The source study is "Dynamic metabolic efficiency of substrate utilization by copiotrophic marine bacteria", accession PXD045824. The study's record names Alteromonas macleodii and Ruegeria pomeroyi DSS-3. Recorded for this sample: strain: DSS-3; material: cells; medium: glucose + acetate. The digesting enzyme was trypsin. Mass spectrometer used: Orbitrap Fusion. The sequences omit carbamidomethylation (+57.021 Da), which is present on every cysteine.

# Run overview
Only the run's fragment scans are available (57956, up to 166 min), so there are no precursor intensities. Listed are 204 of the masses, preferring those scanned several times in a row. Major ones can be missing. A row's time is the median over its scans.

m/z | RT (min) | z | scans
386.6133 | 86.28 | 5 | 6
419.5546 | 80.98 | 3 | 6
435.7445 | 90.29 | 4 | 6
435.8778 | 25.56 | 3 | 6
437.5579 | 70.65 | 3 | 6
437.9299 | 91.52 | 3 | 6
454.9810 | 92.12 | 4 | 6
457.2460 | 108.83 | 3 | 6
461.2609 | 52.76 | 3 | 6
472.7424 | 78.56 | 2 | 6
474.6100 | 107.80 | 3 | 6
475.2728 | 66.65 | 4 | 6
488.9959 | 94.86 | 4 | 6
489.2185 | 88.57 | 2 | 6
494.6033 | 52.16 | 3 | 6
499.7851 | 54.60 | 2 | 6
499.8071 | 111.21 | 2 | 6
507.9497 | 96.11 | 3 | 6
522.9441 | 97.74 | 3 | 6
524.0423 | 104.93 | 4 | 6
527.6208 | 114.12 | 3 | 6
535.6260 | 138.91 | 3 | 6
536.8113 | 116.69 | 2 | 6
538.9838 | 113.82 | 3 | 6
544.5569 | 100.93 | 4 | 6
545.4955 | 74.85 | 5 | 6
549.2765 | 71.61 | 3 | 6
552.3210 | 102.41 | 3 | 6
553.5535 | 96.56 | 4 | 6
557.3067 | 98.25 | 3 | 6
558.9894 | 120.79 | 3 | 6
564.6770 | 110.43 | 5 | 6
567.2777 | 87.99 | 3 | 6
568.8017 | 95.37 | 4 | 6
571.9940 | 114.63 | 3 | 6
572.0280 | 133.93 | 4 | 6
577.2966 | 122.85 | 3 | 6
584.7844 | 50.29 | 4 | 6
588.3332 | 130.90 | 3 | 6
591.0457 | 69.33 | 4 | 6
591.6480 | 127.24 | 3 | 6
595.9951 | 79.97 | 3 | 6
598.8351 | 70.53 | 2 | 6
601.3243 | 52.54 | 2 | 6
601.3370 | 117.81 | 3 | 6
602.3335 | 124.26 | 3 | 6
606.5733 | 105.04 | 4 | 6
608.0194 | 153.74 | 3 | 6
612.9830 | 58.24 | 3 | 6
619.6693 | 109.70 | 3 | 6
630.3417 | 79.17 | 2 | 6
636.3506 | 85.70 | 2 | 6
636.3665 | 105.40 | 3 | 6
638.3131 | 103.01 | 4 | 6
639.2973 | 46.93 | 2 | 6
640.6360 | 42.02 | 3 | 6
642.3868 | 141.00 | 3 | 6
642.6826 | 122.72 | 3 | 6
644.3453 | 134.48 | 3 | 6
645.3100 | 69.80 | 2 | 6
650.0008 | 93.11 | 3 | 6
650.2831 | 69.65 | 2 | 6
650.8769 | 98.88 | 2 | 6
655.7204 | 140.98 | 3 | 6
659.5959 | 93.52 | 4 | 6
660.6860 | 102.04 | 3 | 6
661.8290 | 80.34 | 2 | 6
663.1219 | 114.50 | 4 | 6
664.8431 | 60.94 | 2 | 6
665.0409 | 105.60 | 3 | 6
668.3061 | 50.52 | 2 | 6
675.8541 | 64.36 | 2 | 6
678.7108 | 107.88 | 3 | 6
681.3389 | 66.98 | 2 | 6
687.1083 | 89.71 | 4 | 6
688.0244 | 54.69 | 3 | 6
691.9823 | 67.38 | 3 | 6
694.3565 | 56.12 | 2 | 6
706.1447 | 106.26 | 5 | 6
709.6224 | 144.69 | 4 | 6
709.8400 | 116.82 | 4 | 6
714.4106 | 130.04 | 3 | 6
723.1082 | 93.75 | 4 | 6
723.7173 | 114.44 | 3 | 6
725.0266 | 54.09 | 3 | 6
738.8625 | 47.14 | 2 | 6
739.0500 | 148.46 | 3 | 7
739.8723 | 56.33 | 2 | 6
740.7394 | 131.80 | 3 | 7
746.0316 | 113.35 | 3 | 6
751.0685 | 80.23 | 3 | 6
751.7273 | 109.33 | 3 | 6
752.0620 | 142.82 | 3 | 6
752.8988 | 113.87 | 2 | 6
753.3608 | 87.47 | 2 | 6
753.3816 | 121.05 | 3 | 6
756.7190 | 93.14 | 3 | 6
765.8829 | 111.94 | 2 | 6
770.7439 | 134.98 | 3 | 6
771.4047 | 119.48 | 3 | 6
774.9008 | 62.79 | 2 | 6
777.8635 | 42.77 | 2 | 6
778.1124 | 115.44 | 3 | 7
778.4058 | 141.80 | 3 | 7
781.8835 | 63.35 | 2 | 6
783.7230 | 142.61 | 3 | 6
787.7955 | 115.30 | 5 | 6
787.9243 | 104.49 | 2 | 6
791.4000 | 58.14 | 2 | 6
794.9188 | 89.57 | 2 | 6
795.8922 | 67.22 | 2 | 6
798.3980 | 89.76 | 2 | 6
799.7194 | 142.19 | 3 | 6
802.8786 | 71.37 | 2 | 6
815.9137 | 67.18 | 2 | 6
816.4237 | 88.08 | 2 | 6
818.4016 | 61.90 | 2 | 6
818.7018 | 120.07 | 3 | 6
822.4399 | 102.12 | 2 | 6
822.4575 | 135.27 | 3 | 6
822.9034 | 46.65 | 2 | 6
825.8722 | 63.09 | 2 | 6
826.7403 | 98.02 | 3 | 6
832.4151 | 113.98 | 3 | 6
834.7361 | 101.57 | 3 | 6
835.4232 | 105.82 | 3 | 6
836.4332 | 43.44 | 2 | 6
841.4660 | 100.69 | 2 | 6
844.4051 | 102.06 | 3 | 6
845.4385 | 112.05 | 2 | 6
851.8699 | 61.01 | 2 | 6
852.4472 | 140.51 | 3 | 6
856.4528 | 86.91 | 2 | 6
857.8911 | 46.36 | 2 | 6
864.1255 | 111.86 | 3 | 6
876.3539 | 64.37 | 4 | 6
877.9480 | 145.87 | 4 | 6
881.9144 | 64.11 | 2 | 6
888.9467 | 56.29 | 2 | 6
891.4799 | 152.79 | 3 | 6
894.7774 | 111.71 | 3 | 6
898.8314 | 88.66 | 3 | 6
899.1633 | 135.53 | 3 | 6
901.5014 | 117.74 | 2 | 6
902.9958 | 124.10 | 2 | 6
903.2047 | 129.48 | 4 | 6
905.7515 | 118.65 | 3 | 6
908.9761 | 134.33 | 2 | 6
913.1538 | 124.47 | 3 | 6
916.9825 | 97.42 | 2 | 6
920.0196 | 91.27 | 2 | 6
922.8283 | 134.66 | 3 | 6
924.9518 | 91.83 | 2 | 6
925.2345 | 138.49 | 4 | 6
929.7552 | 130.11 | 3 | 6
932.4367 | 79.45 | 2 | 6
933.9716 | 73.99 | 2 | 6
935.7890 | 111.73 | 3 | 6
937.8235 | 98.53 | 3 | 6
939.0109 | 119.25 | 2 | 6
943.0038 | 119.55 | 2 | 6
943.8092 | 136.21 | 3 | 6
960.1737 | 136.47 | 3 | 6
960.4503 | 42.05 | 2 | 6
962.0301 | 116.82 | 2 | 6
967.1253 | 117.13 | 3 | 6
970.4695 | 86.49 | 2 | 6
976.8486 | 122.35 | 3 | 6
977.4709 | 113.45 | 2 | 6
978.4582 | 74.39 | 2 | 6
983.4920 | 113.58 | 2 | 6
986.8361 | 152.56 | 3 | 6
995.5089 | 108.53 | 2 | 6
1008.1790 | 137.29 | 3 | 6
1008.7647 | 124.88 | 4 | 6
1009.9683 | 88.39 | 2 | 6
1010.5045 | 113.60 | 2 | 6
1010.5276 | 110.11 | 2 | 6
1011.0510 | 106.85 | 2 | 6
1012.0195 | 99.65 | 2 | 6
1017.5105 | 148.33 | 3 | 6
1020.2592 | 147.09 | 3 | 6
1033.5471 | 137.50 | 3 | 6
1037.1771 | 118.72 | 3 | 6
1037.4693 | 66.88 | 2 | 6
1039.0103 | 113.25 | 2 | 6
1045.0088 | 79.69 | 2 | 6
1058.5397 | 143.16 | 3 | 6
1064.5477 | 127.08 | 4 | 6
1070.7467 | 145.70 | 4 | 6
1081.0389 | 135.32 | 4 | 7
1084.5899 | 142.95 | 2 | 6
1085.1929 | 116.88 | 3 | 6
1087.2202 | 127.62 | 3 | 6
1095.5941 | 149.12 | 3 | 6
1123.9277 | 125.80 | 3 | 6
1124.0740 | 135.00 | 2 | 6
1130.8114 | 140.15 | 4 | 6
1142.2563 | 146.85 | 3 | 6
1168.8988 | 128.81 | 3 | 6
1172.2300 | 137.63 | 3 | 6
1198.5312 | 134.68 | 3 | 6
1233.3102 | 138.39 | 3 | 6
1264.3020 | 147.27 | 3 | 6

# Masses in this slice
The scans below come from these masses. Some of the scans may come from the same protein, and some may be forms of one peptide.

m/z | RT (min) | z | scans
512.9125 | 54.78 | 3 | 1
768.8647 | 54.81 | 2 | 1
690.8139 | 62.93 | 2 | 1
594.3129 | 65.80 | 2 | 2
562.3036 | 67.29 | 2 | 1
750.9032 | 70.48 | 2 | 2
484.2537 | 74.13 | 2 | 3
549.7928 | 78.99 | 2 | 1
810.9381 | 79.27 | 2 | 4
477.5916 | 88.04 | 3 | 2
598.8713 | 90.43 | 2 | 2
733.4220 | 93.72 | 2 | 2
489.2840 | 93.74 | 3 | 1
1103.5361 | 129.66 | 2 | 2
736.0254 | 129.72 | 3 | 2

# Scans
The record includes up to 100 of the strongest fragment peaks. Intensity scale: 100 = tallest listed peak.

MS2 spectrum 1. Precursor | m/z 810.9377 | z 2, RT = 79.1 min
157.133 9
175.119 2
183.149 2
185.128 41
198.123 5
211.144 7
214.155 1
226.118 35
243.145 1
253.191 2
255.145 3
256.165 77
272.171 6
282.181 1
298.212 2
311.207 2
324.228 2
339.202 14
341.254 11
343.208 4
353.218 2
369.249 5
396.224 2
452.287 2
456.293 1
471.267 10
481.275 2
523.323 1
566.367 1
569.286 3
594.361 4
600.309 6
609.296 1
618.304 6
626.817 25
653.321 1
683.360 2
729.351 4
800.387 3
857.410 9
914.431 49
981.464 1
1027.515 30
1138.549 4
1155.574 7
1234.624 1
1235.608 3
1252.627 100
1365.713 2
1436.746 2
Sequence: IAALPQIGGAEEGAAPR
Conf.: almost certain
Labelled peaks:
157.133 → a2
175.119 → y1
183.149 → int. LP-CO
185.128 → b2
198.123 → int. PQ-CO
211.144 → int. LP
226.118 → int. PQ
255.145 → y2-NH3
256.165 → b3
272.171 → y2
282.181 → int. ALP
339.202 → int. LPQ
341.254 → a4
343.208 → y3
353.218 → int. AALP
369.249 → b4
396.224 → int. PQIG
452.287 → int. LPQI
471.267 → y5
566.367 → a6
569.286 → y12-H2O^2+
594.361 → b6
600.309 → y6
618.304 → y13-NH3^2+
626.817 → y13^2+
683.360 → y14^2+
729.351 → y7
800.387 → y8
857.410 → y9
914.431 → y10
1027.515 → y11
1138.549 → y12-NH3
1155.574 → y12
1234.624 → y13-H2O
1235.608 → y13-NH3
1252.627 → y13
1365.713 → y14
1436.746 → y15

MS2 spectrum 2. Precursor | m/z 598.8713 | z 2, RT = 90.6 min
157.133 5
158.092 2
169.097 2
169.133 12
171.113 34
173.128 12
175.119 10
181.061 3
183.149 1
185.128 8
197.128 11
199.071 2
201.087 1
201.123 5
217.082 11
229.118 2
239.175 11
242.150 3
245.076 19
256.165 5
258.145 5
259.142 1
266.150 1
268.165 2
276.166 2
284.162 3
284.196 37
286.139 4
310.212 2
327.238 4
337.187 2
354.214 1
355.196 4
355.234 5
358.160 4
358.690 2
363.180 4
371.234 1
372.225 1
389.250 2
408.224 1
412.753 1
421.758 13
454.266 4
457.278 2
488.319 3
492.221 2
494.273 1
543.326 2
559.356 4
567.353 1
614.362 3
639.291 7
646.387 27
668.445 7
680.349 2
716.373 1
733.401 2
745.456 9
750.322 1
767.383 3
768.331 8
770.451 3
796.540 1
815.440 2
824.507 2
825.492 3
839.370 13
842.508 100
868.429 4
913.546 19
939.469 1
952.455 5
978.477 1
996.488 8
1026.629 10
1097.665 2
Sequence: VALAPVSAVLTR
Conf.: almost certain
Labelled peaks:
157.133 → int. AL-CO
158.092 → y1-NH3
169.097 → int. AP
169.133 → int. PV-CO
171.113 → b2
175.119 → y1
185.128 → int. AL
197.128 → int. PV
256.165 → int. ALA
258.145 → int. VSA
259.142 → y2-NH3
266.150 → int. PVS-H2O
268.165 → int. APV
276.166 → y2
284.162 → int. PVS
284.196 → b3
327.238 → a4
355.196 → int. APVS
355.234 → b4
372.225 → y3-NH3
389.250 → y3
412.753 → y8-H2O^2+
421.758 → y8^2+
454.266 → int. PVSAV
457.278 → y9^2+
488.319 → y4
559.356 → y5
567.353 → int. PVSAVL
646.387 → y6
745.456 → y7
842.508 → y8
913.546 → y9
1026.629 → y10
1097.665 → y11
Probably co-isolated: DELAEFEGMR, 2+, precursor 598.77. Ions: b2 245.076, b3 358.160, y3 363.180, y4 492.221, y5 639.291, y6 768.331, y7 839.370, y8 952.455

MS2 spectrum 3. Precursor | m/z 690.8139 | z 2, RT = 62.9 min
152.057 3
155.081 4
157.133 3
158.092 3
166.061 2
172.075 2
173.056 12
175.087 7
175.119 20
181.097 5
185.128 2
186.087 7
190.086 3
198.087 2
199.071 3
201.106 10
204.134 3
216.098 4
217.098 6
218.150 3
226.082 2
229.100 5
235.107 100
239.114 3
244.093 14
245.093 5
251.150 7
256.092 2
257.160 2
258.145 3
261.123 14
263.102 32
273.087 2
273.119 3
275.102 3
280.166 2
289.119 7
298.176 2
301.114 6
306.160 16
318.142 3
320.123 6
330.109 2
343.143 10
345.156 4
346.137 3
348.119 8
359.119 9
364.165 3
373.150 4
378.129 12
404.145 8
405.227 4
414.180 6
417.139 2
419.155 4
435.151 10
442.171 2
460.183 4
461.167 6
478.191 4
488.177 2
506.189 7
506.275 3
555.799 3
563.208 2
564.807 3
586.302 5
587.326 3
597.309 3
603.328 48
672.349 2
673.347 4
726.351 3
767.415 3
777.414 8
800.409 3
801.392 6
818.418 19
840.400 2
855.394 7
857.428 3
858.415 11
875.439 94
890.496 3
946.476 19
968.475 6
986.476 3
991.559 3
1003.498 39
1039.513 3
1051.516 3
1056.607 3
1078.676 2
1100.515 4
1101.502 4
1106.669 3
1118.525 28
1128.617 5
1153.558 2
Sequence: DFDGAGQSPTVMR
Conf.: almost certain
Labelled peaks:
158.092 → y1-NH3
173.056 → int. DG
175.119 → y1
186.087 → int. GQ
198.087 → int. QS-H2O
216.098 → int. QS
235.107 → a2
244.093 → int. DGA
245.093 → b2-H2O
263.102 → b2
273.119 → int. GQS
280.166 → int. PTV-H2O
298.176 → int. PTV
301.114 → int. DGAG
306.160 → y2
320.123 → int. FDG
378.129 → b3
405.227 → y3
417.139 → b4-H2O
435.151 → b4
478.191 → a5
488.177 → b5-H2O
506.189 → b5
506.275 → y4
563.208 → b6
586.302 → y5-NH3
603.328 → y5
672.349 → y6-H2O
800.409 → y7-H2O
801.392 → y7-NH3
818.418 → y7
857.428 → y8-H2O
858.415 → y8-NH3
875.439 → y8
946.476 → y9
986.476 → y10-NH3
1003.498 → y10
1100.515 → y11-H2O
1101.502 → y11-NH3
1118.525 → y11

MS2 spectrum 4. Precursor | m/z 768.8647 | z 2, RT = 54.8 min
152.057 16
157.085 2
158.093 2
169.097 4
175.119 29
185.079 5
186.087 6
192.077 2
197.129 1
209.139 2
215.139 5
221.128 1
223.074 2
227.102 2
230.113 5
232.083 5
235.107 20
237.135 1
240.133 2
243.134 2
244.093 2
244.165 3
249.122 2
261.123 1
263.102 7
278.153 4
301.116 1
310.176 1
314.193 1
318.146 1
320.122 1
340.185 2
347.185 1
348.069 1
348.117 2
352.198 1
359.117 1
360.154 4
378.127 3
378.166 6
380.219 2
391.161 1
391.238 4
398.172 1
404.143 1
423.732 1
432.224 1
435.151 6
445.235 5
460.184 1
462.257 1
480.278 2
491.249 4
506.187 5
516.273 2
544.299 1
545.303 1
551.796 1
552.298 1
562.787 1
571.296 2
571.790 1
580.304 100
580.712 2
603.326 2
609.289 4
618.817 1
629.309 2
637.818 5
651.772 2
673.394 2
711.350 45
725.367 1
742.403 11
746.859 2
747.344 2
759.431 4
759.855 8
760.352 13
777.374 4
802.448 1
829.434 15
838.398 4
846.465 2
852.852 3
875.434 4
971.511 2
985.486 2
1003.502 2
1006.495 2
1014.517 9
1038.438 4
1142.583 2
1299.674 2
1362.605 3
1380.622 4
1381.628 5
Against scan 3, this peptide measures about 156.10 Da heavier. Shared peaks include that scan's b2, b3, b4, b5 and y1. Moved by the same mass: scan 3's y2 to 462.257 (y3 here), y5 to 759.431 (y6 here).
Sequence: DFDGAGQSPTVMRR
Conf.: almost certain
Labelled peaks:
158.093 → y1-NH3
175.119 → y1
186.087 → int. GQ
235.107 → a2
244.093 → int. DGA
263.102 → b2
301.116 → int. DGAG
314.193 → y2-NH3
320.122 → int. FDG
378.127 → b3
391.161 → int. FDGA
423.732 → y7^2+
435.151 → b4
445.235 → y3-NH3
462.257 → y3
506.187 → b5
516.273 → y9^2+
544.299 → y4-NH3
551.796 → y10^2+
552.298 → y10^2+ isotope
571.296 → y11-H2O^2+
571.790 → y11-NH3^2+
580.304 → y11^2+
629.309 → y12-NH3^2+
637.818 → y12^2+
711.350 → y13^2+
742.403 → y6-NH3
759.431 → y6
759.855 → p-H2O^2+
760.352 → p-NH3^2+
829.434 → y7-NH3
846.465 → y7
1014.517 → y9-NH3
1142.583 → y11-NH3
1362.605 → b13

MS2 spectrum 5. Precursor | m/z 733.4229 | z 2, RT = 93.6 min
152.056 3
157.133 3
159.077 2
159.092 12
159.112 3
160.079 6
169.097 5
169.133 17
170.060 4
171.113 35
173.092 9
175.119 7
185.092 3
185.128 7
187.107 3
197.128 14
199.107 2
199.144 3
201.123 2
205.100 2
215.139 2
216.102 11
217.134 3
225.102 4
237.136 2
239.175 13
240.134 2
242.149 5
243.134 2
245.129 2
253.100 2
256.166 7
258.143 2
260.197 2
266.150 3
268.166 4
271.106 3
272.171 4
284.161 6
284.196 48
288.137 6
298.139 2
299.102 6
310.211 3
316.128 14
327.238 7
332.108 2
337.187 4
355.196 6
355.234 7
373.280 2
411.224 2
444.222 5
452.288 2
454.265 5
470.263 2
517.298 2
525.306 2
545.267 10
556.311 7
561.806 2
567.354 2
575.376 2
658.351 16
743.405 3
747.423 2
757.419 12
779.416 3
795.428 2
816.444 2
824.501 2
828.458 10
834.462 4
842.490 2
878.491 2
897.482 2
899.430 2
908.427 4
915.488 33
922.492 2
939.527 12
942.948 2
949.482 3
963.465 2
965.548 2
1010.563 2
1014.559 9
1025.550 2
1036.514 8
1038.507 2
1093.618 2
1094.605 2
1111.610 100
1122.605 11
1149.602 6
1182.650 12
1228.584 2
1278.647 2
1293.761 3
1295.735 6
Relative to scan 2, the neutral mass is about 269.10 Da heavier. Recurring here: scan 2's b2, b3 and b4. Shifted by that mass: that scan's y1 to 444.222 (y4 here), y2 to 545.267 (y5 here), y3 to 658.351 (y6 here), y4 to 757.419 (y7 here), y5 to 828.458 (y8 here).
Sequence: VALAPVSAVLTRDPG
Conf.: almost certain
Labelled peaks:
157.133 → int. AL-CO
159.077 → int. SA
159.112 → int. VS-CO
169.097 → int. AP
169.133 → int. PV-CO
171.113 → b2
173.092 → y2
185.128 → int. AL
187.107 → int. VS
197.128 → int. PV
215.139 → int. LT
240.134 → int. VSA-H2O
256.166 → int. ALA
258.143 → int. VSA
266.150 → int. PVS-H2O
268.166 → int. APV
284.161 → int. PVS
284.196 → b3
327.238 → a4
355.196 → int. APVS
355.234 → b4
444.222 → y4
452.288 → b5
454.265 → int. PVSAV
545.267 → y5
556.311 → y11^2+
567.354 → int. PVSAVL
658.351 → y6
757.419 → y7
828.458 → y8
897.482 → y9-H2O
915.488 → y9
1014.559 → y10
1111.610 → y11
1182.650 → y12
1293.761 → b13
1295.735 → y13
Probably co-isolated: WEISDSGDTTLLK, 2+, precursor 732.86. Ions: y2 260.197, b2 316.128, y3 373.280, y5 575.376, y7 747.423, y8 834.462, y9 949.482, y10 1036.514, y11 1149.602, y12 1278.647

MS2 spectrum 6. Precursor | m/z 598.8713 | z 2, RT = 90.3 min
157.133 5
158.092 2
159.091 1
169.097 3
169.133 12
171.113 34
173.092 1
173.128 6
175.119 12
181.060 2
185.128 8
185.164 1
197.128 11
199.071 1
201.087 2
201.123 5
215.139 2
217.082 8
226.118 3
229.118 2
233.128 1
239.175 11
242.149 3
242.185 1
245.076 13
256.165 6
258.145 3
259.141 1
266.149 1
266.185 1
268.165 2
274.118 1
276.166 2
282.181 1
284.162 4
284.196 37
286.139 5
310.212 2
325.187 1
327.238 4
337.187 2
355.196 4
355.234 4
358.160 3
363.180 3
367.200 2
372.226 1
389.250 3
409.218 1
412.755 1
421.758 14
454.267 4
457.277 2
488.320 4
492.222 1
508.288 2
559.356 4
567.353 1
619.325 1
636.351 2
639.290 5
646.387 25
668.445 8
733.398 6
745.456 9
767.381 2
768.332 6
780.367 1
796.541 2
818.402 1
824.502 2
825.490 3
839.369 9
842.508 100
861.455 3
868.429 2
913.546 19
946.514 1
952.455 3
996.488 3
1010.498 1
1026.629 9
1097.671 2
The same precursor as scan 2 and at about the same time. Recurring here: that scan's y6, y7, y8, y8^2+, y9, y9^2+, y10 and y11.
Sequence: VALAPVSAVLTR
Conf.: almost certain
Labelled peaks:
157.133 → int. AL-CO
158.092 → y1-NH3
169.097 → int. AP
169.133 → int. PV-CO
171.113 → b2
175.119 → y1
185.128 → int. AL
197.128 → int. PV
215.139 → int. LT
256.165 → int. ALA
258.145 → int. VSA
259.141 → y2-NH3
266.149 → int. PVS-H2O
266.185 → b3-H2O
268.165 → int. APV
276.166 → y2
282.181 → int. LAP
284.162 → int. PVS
284.196 → b3
327.238 → a4
355.196 → int. APVS
355.234 → b4
372.226 → y3-NH3
389.250 → y3
412.755 → y8-H2O^2+
421.758 → y8^2+
454.267 → int. PVSAV
457.277 → y9^2+
488.320 → y4
559.356 → y5
567.353 → int. PVSAVL
646.387 → y6
745.456 → y7
824.502 → y8-H2O
825.490 → y8-NH3
842.508 → y8
913.546 → y9
1026.629 → y10
1097.671 → y11
Probably co-isolated: DELAEFEGMR, 2+, precursor 598.77. Ions: b2 245.076, b3 358.160, y3 363.180, y4 492.222, y5 639.290, y6 768.332, y7 839.369, y8 952.455

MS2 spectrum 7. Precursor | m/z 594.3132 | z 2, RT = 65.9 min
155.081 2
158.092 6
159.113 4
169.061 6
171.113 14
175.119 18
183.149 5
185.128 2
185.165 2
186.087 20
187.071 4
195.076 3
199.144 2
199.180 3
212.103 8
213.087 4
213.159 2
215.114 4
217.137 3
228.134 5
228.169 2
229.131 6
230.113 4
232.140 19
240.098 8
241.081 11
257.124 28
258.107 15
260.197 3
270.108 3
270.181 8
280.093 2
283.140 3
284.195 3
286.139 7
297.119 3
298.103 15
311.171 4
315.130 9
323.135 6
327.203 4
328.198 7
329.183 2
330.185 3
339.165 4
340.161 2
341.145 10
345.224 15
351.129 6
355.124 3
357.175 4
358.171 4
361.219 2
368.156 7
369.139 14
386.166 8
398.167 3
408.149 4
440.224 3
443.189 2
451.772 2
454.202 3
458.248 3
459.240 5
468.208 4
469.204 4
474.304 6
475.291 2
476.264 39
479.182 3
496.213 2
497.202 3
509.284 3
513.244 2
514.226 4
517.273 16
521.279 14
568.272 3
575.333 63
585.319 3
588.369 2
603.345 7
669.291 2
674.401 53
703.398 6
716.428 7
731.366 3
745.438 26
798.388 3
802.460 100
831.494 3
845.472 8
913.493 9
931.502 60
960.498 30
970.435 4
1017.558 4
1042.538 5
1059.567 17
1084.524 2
Sequence: AGQEGAVVMLGR
Conf.: almost certain
Labelled peaks:
158.092 → y1-NH3
169.061 → int. EG-H2O
175.119 → y1
186.087 → int. GQ
187.071 → int. EG
199.144 → int. VV
215.114 → y2-NH3
228.134 → int. GAV
229.131 → a3
230.113 → int. QE-CO
232.140 → y2
240.098 → b3-NH3
257.124 → b3
258.107 → int. QE
270.181 → int. AVV
297.119 → int. GQE-H2O
315.130 → int. GQE
327.203 → int. GAVV
328.198 → y3-NH3
330.185 → int. VVM
345.224 → y3
358.171 → a4
368.156 → b4-H2O
369.139 → b4-NH3
386.166 → b4
443.189 → b5
459.240 → y4-NH3
476.264 → y4
496.213 → b6-H2O
497.202 → b6-NH3
514.226 → b6
521.279 → y10-H2O^2+
575.333 → y5
674.401 → y6
745.438 → y7
802.460 → y8
913.493 → y9-H2O
931.502 → y9
1042.538 → y10-NH3
1059.567 → y10
Probably co-isolated: GIDAKDLSQLK, 2+, precursor 594.34. Ions: b2 171.113, y2 260.197, b3 286.139, b4 357.175, y4 475.291, y5 588.369, y6 703.398, y7 831.494, y9 1017.558

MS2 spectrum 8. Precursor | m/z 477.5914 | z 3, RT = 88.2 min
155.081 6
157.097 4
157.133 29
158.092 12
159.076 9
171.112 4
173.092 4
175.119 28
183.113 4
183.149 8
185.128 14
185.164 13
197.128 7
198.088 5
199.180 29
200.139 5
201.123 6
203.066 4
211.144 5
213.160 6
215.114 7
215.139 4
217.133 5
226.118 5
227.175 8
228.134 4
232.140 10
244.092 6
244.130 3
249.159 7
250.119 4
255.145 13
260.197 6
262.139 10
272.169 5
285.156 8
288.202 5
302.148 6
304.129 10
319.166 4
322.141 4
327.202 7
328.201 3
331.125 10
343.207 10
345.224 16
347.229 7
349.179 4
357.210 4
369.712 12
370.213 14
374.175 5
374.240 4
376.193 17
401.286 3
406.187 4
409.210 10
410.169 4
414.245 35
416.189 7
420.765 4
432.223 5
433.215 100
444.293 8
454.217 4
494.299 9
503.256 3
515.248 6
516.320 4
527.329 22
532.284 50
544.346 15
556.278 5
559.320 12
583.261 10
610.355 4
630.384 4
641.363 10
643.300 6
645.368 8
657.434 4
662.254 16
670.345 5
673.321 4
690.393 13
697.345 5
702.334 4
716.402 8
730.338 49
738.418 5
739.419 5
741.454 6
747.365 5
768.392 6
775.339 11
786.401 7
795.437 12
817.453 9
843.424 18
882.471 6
Sequence: ALSDQVTAIVGGSGR
Conf.: almost certain
Labelled peaks:
157.133 → a2
158.092 → y1-NH3
175.119 → y1
185.128 → b2
215.114 → y2-NH3
232.140 → y2
302.148 → y3-NH3
327.202 → int. IVGG
331.125 → int. SDQ
376.193 → y4
416.189 → y5-NH3
433.215 → y5
515.248 → b5
532.284 → y6
645.368 → y7
697.345 → b7-H2O
716.402 → y8
768.392 → b8-H2O
786.401 → b8
817.453 → y9

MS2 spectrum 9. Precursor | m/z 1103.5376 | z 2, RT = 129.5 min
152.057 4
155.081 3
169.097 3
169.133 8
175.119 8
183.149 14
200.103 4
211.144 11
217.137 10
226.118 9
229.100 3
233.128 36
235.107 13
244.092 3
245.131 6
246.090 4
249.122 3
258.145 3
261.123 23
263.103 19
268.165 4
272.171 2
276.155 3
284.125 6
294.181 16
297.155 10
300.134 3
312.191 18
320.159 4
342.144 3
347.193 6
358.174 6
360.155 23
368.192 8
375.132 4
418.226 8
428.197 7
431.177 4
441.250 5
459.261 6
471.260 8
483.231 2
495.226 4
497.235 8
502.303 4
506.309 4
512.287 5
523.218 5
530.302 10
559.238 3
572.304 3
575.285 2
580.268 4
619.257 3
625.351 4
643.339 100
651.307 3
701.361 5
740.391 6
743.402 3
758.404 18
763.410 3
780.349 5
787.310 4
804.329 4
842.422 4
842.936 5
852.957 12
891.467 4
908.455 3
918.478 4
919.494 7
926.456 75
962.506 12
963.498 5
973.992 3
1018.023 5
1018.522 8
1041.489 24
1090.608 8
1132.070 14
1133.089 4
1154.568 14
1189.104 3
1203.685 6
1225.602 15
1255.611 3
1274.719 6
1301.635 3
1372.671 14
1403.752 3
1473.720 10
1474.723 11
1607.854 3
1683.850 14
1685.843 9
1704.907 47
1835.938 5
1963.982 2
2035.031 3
Sequence: DFPYPLTFALDPADPQAAEK
Conf.: almost certain
Labelled peaks:
235.107 → a2
258.145 → y2-H2O
263.103 → b2
276.155 → y2
284.125 → int. DPA
294.181 → int. PLT-H2O
297.155 → int. PQA
312.191 → int. PLT
320.159 → int. TFA
342.144 → b3-H2O
347.193 → y3
358.174 → int. PYP
360.155 → b3
368.192 → int. PQAA
418.226 → y4
459.261 → int. PLTF
471.260 → int. PYPL
495.226 → a4
497.235 → int. PQAAE
523.218 → b4
572.304 → int. PYPLT
580.268 → int. PADPQA
643.339 → y6
908.455 → y9-H2O
926.456 → y9
1041.489 → y10
1154.568 → y11
1225.602 → y12
1372.671 → y13
1473.720 → y14
1474.723 → y14 isotope
1683.850 → y16
Probably co-isolated: LMENMNAMNPMAQMPGFEALKAQQEAFIR, 3+, precursor 1104.52. Ions: y1 175.119, b2 245.131, y4 506.309, b5 619.257, y6 763.410, y7 891.467, y8 962.506, y10 1203.685, y11 1274.719, y14 1607.854, y15 1704.907, y16 1835.938, y18 2035.031

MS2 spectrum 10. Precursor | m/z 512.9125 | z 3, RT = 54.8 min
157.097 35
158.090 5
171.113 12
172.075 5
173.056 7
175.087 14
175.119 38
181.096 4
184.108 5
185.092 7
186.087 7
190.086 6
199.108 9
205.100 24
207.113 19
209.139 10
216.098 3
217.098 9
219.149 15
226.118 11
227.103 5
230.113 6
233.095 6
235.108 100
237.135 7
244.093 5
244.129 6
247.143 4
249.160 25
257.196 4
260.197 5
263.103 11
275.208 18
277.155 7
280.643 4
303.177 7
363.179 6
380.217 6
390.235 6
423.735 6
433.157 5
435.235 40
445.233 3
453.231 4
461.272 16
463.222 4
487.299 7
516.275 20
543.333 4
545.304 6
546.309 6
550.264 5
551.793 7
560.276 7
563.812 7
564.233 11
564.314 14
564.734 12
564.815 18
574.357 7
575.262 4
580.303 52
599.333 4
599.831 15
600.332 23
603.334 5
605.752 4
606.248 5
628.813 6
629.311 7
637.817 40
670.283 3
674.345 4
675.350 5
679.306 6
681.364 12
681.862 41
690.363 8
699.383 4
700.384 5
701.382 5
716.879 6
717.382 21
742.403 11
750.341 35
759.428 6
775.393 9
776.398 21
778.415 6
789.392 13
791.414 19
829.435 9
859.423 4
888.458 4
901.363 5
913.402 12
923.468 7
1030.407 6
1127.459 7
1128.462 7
Same neutral mass as scan 4, in a different charge state and at about the same time. The peaks in common include that scan's b2, y1, y6, y7^2+, y9^2+, y10^2+, y11^2+ and y12^2+.
Sequence: DFDGAGQSPTVMRR
Conf.: almost certain
Labelled peaks:
158.090 → y1-NH3
175.119 → y1
186.087 → int. GAG
235.108 → a2
244.093 → int. DGA
263.103 → b2
380.217 → y6^2+
423.735 → y7^2+
445.233 → y3-NH3
516.275 → y9^2+
551.793 → y10^2+
580.303 → y11^2+
628.813 → y12-H2O^2+
629.311 → y12-H2O^2+ isotope
637.817 → y12^2+
742.403 → y6-NH3
759.428 → y6
829.435 → y7-NH3
Probably co-isolated: LYAEDPYR, 2+, precursor 513.75. Ions: b2 277.155, y3 435.235, y4 550.264, y5 679.306, y6 750.341, y7 913.402

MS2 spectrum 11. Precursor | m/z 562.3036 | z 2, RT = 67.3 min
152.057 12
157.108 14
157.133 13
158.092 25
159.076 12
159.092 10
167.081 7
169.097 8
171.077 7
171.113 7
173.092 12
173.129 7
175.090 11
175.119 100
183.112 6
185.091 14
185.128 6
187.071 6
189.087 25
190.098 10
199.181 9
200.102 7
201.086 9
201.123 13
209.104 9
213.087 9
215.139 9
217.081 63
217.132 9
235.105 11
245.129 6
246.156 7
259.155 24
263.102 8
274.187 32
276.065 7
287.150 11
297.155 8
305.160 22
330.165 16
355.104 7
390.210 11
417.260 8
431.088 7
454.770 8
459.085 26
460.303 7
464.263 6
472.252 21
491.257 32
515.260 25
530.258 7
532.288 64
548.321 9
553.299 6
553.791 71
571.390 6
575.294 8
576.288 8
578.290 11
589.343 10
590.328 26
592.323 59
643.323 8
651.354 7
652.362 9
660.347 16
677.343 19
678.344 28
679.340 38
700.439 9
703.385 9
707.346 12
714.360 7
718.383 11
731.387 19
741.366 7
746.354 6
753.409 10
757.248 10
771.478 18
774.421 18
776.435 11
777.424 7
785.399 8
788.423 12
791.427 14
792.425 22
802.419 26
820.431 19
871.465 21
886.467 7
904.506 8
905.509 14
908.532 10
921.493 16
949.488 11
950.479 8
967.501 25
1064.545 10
Sequence: RFLDQAAFR
Conf.: almost certain
Labelled peaks:
157.108 → y1-H2O
158.092 → y1-NH3
175.119 → y1
287.150 → b2-NH3
305.160 → y2-NH3
417.260 → b3
464.263 → y4
515.260 → b4-NH3
532.288 → b4
553.299 → p-H2O^2+
553.791 → p-NH3^2+
575.294 → y5-NH3
592.323 → y5
643.323 → b5-NH3
660.347 → b5
703.385 → a6
707.346 → y6
714.360 → b6-NH3
731.387 → b6
774.421 → a7
785.399 → b7-NH3
802.419 → b7
820.431 → y7
921.493 → a8
949.488 → b8
950.479 → y8-NH3
967.501 → y8

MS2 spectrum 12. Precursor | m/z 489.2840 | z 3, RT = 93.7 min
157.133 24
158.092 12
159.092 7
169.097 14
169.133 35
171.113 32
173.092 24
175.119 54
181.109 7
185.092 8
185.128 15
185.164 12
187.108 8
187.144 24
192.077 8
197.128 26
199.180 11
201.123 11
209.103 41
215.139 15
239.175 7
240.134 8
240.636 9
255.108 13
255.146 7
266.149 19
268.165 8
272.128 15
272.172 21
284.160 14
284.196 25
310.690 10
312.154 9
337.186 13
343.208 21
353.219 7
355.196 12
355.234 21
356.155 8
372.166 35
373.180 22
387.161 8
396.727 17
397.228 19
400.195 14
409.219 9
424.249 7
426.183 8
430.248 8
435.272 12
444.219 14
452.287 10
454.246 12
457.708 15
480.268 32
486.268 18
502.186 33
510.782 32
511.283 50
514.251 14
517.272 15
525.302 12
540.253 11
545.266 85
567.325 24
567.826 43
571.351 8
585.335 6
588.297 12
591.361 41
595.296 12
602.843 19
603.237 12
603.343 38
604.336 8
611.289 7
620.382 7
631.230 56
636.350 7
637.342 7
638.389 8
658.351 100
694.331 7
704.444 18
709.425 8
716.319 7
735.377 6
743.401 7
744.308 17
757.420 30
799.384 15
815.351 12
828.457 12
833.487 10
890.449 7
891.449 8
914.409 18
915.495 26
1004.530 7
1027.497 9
The same neutral mass as scan 5, at another charge and at about the same time. Shared peaks include scan 5's b5, y2, y4, y5, y6, y7, y8 and y9.
Sequence: VALAPVSAVLTRDPG
Conf.: almost certain
Labelled peaks:
171.113 → b2
173.092 → y2
266.149 → int. PVS-H2O
268.165 → int. APV
284.160 → int. PVS
284.196 → b3
353.219 → int. ALAP
355.196 → int. APVS
355.234 → b4
373.180 → int. TRD
444.219 → y4
452.287 → b5
486.268 → int. LTRD
545.266 → y5
620.382 → b7-H2O
638.389 → b7
658.351 → y6
709.425 → b8
757.420 → y7
828.457 → y8
915.495 → y9
Probably co-isolated: AHYPAATTLLDGFDHAPR, 4+, precursor 488.99. Ions: y1 175.119, b2 209.103, y2 272.172, y3 343.208, b3 372.166, y4 480.268, b5 540.253, y5 595.296, b6 611.289, y7 799.384, y8 914.409, y9 1027.497

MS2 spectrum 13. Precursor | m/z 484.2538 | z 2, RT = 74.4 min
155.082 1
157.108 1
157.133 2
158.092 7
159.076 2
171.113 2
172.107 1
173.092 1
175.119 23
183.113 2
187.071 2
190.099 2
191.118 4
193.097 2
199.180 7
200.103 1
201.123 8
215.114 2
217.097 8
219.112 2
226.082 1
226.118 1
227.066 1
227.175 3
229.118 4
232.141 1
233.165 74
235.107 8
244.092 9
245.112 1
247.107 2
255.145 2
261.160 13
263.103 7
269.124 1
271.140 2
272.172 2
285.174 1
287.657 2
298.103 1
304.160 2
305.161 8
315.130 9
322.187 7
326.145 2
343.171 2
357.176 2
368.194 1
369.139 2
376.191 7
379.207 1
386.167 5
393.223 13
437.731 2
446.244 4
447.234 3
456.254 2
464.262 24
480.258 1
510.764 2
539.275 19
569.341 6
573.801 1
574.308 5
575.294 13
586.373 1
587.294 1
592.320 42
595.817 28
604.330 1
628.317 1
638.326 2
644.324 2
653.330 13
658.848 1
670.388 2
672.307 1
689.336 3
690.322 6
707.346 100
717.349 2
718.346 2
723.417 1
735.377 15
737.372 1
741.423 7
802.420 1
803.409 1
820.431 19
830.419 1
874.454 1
Against scan 11, the neutral mass is about 156.10 Da lighter. Recurring here: that scan's y1, y4, y5, y6 and y7. Moved by the same mass: that scan's b3 to 261.160 (b2 here).
Sequence: FLDQAAFR
Conf.: almost certain
Labelled peaks:
157.108 → y1-H2O
158.092 → y1-NH3
172.107 → int. QA-CO
175.119 → y1
191.118 → int. AF-CO
200.103 → int. QA
201.123 → int. LD-CO
219.112 → int. AF
229.118 → int. LD
233.165 → a2
244.092 → int. DQ
261.160 → b2
271.140 → int. QAA
305.161 → y2-NH3
315.130 → int. DQA
322.187 → y2
357.176 → int. LDQ
386.167 → int. DQAA
393.223 → y3
447.234 → y4-NH3
464.262 → y4
575.294 → y5-NH3
592.320 → y5
689.336 → y6-H2O
690.322 → y6-NH3
707.346 → y6
802.420 → y7-H2O
803.409 → y7-NH3
820.431 → y7
Probably co-isolated: FDLGERPGTTFGR, 3+, precursor 484.91. Ions: y2 232.141, b2 263.103, y3 379.207, y4 480.258, y6 638.326, b6 718.346, y7 735.377

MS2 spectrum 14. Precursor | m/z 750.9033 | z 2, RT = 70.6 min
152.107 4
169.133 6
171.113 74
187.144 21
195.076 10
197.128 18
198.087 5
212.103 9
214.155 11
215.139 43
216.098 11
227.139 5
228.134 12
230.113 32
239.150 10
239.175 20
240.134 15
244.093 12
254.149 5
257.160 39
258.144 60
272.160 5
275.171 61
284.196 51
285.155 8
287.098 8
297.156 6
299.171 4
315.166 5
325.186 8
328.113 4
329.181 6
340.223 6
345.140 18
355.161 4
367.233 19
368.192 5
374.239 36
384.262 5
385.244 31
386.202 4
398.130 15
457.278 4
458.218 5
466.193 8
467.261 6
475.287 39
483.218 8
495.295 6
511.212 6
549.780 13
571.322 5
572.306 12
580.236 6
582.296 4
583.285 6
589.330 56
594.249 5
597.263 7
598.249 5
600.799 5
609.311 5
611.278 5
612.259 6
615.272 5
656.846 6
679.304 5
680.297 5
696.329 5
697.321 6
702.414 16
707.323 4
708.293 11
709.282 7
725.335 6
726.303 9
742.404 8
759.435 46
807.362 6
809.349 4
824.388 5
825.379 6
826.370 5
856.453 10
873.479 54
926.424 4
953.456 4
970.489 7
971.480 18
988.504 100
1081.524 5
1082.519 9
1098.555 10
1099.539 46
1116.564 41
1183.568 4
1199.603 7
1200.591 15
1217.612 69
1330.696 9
Sequence: GLLTQDNGLNTVQK
Conf.: almost certain
Labelled peaks:
171.113 → b2
187.144 → int. LT-CO
197.128 → int. LT-H2O
198.087 → int. NT-H2O
212.103 → int. TQ-H2O
215.139 → int. LT
216.098 → int. NT
228.134 → int. LN
230.113 → int. TQ
244.093 → int. QD
257.160 → y2-H2O
258.144 → y2-NH3
275.171 → y2
284.196 → b3
285.155 → int. NGL
287.098 → int. DNG
297.156 → int. NTV-H2O
315.166 → int. NTV
329.181 → int. LNT
345.140 → int. TQD
367.233 → b4-H2O
374.239 → y3
385.244 → b4
386.202 → int. GLNT
457.278 → y4-H2O
475.287 → y4
495.295 → b5-H2O
549.780 → y10-H2O^2+
571.322 → y5-H2O
572.306 → y5-NH3
589.330 → y5
600.799 → y11-NH3^2+
609.311 → y11^2+
656.846 → y12-H2O^2+
702.414 → y6
759.435 → y7
856.453 → y8-NH3
873.479 → y8
970.489 → y9-H2O
971.480 → y9-NH3
988.504 → y9
1098.555 → y10-H2O
1099.539 → y10-NH3
1116.564 → y10
1199.603 → y11-H2O
1200.591 → y11-NH3
1217.612 → y11
1330.696 → y12

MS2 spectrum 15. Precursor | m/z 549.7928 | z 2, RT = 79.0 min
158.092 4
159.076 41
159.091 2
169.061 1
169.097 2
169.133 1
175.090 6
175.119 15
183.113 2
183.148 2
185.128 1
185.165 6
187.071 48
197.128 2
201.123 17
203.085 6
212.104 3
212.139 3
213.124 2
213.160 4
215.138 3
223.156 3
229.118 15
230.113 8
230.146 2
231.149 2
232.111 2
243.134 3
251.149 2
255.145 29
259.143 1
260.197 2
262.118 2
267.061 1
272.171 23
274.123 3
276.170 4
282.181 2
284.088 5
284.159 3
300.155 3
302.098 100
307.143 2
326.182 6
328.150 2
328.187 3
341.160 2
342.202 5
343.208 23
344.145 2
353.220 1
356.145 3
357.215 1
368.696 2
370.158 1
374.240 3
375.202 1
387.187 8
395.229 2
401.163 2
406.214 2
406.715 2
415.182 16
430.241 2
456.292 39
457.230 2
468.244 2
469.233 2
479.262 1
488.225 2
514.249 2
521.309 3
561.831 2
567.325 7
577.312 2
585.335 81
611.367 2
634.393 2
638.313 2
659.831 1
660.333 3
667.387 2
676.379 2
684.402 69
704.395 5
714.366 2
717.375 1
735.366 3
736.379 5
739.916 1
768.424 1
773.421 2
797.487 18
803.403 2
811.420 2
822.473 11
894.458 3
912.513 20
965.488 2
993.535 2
Sequence: DADLVELAPR
Conf.: almost certain
Labelled peaks:
158.092 → y1-NH3
159.076 → a2
169.061 → b2-H2O
169.097 → int. AP
175.119 → y1
185.128 → int. LA
185.165 → int. LV-CO
187.071 → b2
201.123 → int. DL-CO
213.160 → int. LV
215.138 → int. EL-CO
229.118 → int. DL
243.134 → int. EL
255.145 → y2-NH3
272.171 → y2
282.181 → int. LAP
284.088 → b3-H2O
300.155 → int. ADL
302.098 → b3
326.182 → y3-NH3
328.187 → int. DLV
342.202 → int. LVE
343.208 → y3
387.187 → a4
415.182 → b4
456.292 → y4
457.230 → int. DLVE
514.249 → b5
567.325 → y5-H2O
585.335 → y5
684.402 → y6
797.487 → y7
912.513 → y8

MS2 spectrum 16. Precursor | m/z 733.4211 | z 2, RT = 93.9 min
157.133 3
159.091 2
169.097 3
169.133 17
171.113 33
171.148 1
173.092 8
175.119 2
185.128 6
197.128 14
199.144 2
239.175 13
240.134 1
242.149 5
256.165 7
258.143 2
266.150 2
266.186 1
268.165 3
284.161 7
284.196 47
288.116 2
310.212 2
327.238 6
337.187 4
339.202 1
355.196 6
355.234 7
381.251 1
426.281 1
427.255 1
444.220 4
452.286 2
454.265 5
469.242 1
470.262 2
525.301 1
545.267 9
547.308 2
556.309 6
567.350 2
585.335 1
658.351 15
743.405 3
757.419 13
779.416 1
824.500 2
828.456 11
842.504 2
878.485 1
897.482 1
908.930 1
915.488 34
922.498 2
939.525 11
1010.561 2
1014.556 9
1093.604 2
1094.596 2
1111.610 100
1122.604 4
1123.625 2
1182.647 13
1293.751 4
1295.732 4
The same neutral mass as scan 12, at another charge and at about the same time. The peaks in common include scan 12's b5, y2, y4, y5, y6, y7, y8 and y9.
Sequence: VALAPVSAVLTRDPG
Conf.: almost certain
Labelled peaks:
157.133 → int. AL-CO
169.097 → int. AP
169.133 → int. PV-CO
171.113 → b2
173.092 → y2
185.128 → int. AL
197.128 → int. PV
240.134 → int. VSA-H2O
256.165 → int. ALA
258.143 → int. VSA
266.150 → int. PVS-H2O
266.186 → b3-H2O
268.165 → int. APV
284.161 → int. PVS
284.196 → b3
288.116 → y3
327.238 → a4
355.196 → int. APVS
355.234 → b4
381.251 → int. LAPV
444.220 → y4
452.286 → b5
454.265 → int. PVSAV
545.267 → y5
547.308 → y11-H2O^2+
556.309 → y11^2+
567.350 → int. PVSAVL
658.351 → y6
757.419 → y7
828.456 → y8
897.482 → y9-H2O
915.488 → y9
1014.556 → y10
1093.604 → y11-H2O
1111.610 → y11
1182.647 → y12
1293.751 → b13
1295.732 → y13

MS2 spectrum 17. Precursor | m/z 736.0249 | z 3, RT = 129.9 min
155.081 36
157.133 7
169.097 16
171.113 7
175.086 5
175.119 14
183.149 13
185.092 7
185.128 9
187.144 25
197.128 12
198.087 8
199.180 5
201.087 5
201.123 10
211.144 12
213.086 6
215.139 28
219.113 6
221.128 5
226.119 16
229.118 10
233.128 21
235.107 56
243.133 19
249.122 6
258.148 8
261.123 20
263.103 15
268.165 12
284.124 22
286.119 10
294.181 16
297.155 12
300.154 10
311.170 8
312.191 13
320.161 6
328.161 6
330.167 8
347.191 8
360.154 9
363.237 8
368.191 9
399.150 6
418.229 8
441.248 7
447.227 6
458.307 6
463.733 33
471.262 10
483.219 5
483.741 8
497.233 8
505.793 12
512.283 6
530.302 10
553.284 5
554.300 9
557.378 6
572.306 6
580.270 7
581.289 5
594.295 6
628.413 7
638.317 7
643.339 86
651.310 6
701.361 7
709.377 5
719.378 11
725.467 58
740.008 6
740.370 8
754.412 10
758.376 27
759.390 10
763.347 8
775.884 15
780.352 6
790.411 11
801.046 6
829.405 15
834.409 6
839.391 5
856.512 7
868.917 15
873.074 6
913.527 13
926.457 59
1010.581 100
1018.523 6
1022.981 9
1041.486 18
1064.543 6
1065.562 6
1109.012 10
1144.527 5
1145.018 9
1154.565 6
Same neutral mass as scan 9, at another charge and at about the same time. Shared peaks include that scan's b2, b3, y3, y4, y6, y9, y10 and y11.
Sequence: DFPYPLTFALDPADPQAAEK
Conf.: almost certain
Labelled peaks:
235.107 → a2
258.148 → y2-H2O
263.103 → b2
284.124 → int. DPA
294.181 → int. PLT-H2O
297.155 → int. PQA
300.154 → int. ALD
312.191 → int. PLT
320.161 → int. TFA
330.167 → y3-NH3
347.191 → y3
360.154 → b3
368.191 → int. PQAA
399.150 → int. DPAD
418.229 → y4
447.227 → int. FALD
463.733 → y9^2+
471.262 → int. PYPL
497.233 → int. PQAAE
572.306 → int. PYPLT
580.270 → int. PADPQA
643.339 → y6
719.378 → int. PYPLTF
758.376 → y7
829.405 → y8
834.409 → b7
926.457 → y9
1041.486 → y10
1154.565 → y11
Probably co-isolated: LELANGGVIGGTIPGMPAVLLGR, 3+, precursor 735.75. Ions: y1 175.119, b2 243.133, y4 458.307, y5 557.378, y6 628.413, y7 725.467, b8 754.412, y8 856.512, y9 913.527, y10 1010.581

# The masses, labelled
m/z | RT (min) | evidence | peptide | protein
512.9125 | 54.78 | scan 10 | DFDGAGQSPTVMRR | YibQ protein (Q5LRI0)
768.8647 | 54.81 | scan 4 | DFDGAGQSPTVMRR | YibQ protein (Q5LRI0)
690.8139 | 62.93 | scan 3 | DFDGAGQSPTVMR | YibQ protein (Q5LRI0)
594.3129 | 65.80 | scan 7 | AGQEGAVVMLGR | YibQ protein (Q5LRI0)
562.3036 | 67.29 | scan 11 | RFLDQAAFR | YibQ protein (Q5LRI0)
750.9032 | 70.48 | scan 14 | GLLTQDNGLNTVQK | YibQ protein (Q5LRI0)
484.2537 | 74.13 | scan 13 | FLDQAAFR | YibQ protein (Q5LRI0)
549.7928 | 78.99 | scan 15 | DADLVELAPR | YibQ protein (Q5LRI0)
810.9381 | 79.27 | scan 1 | IAALPQIGGAEEGAAPR | YibQ protein (Q5LRI0)
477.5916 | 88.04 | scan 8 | ALSDQVTAIVGGSGR | YibQ protein (Q5LRI0)
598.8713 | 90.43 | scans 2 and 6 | VALAPVSAVLTR | YibQ protein (Q5LRI0)
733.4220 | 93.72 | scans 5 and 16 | VALAPVSAVLTRDPG | YibQ protein (Q5LRI0)
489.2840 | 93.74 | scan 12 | VALAPVSAVLTRDPG | YibQ protein (Q5LRI0)
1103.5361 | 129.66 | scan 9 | DFPYPLTFALDPADPQAAEK | YibQ protein (Q5LRI0)
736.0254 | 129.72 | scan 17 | DFPYPLTFALDPADPQAAEK | YibQ protein (Q5LRI0)

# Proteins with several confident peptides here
- Scans 1, 2, 3, 4, 5, 6, 7, 8, 9, 10, 11, 12, 13, 14, 15, 16 and 17: 12 peptides of YibQ protein (SPO2148, Q5LRI0). These scans cover residues 59-68, 218-234, 295-314, 370-398, 413-446 and 467-481 of its 481 residues.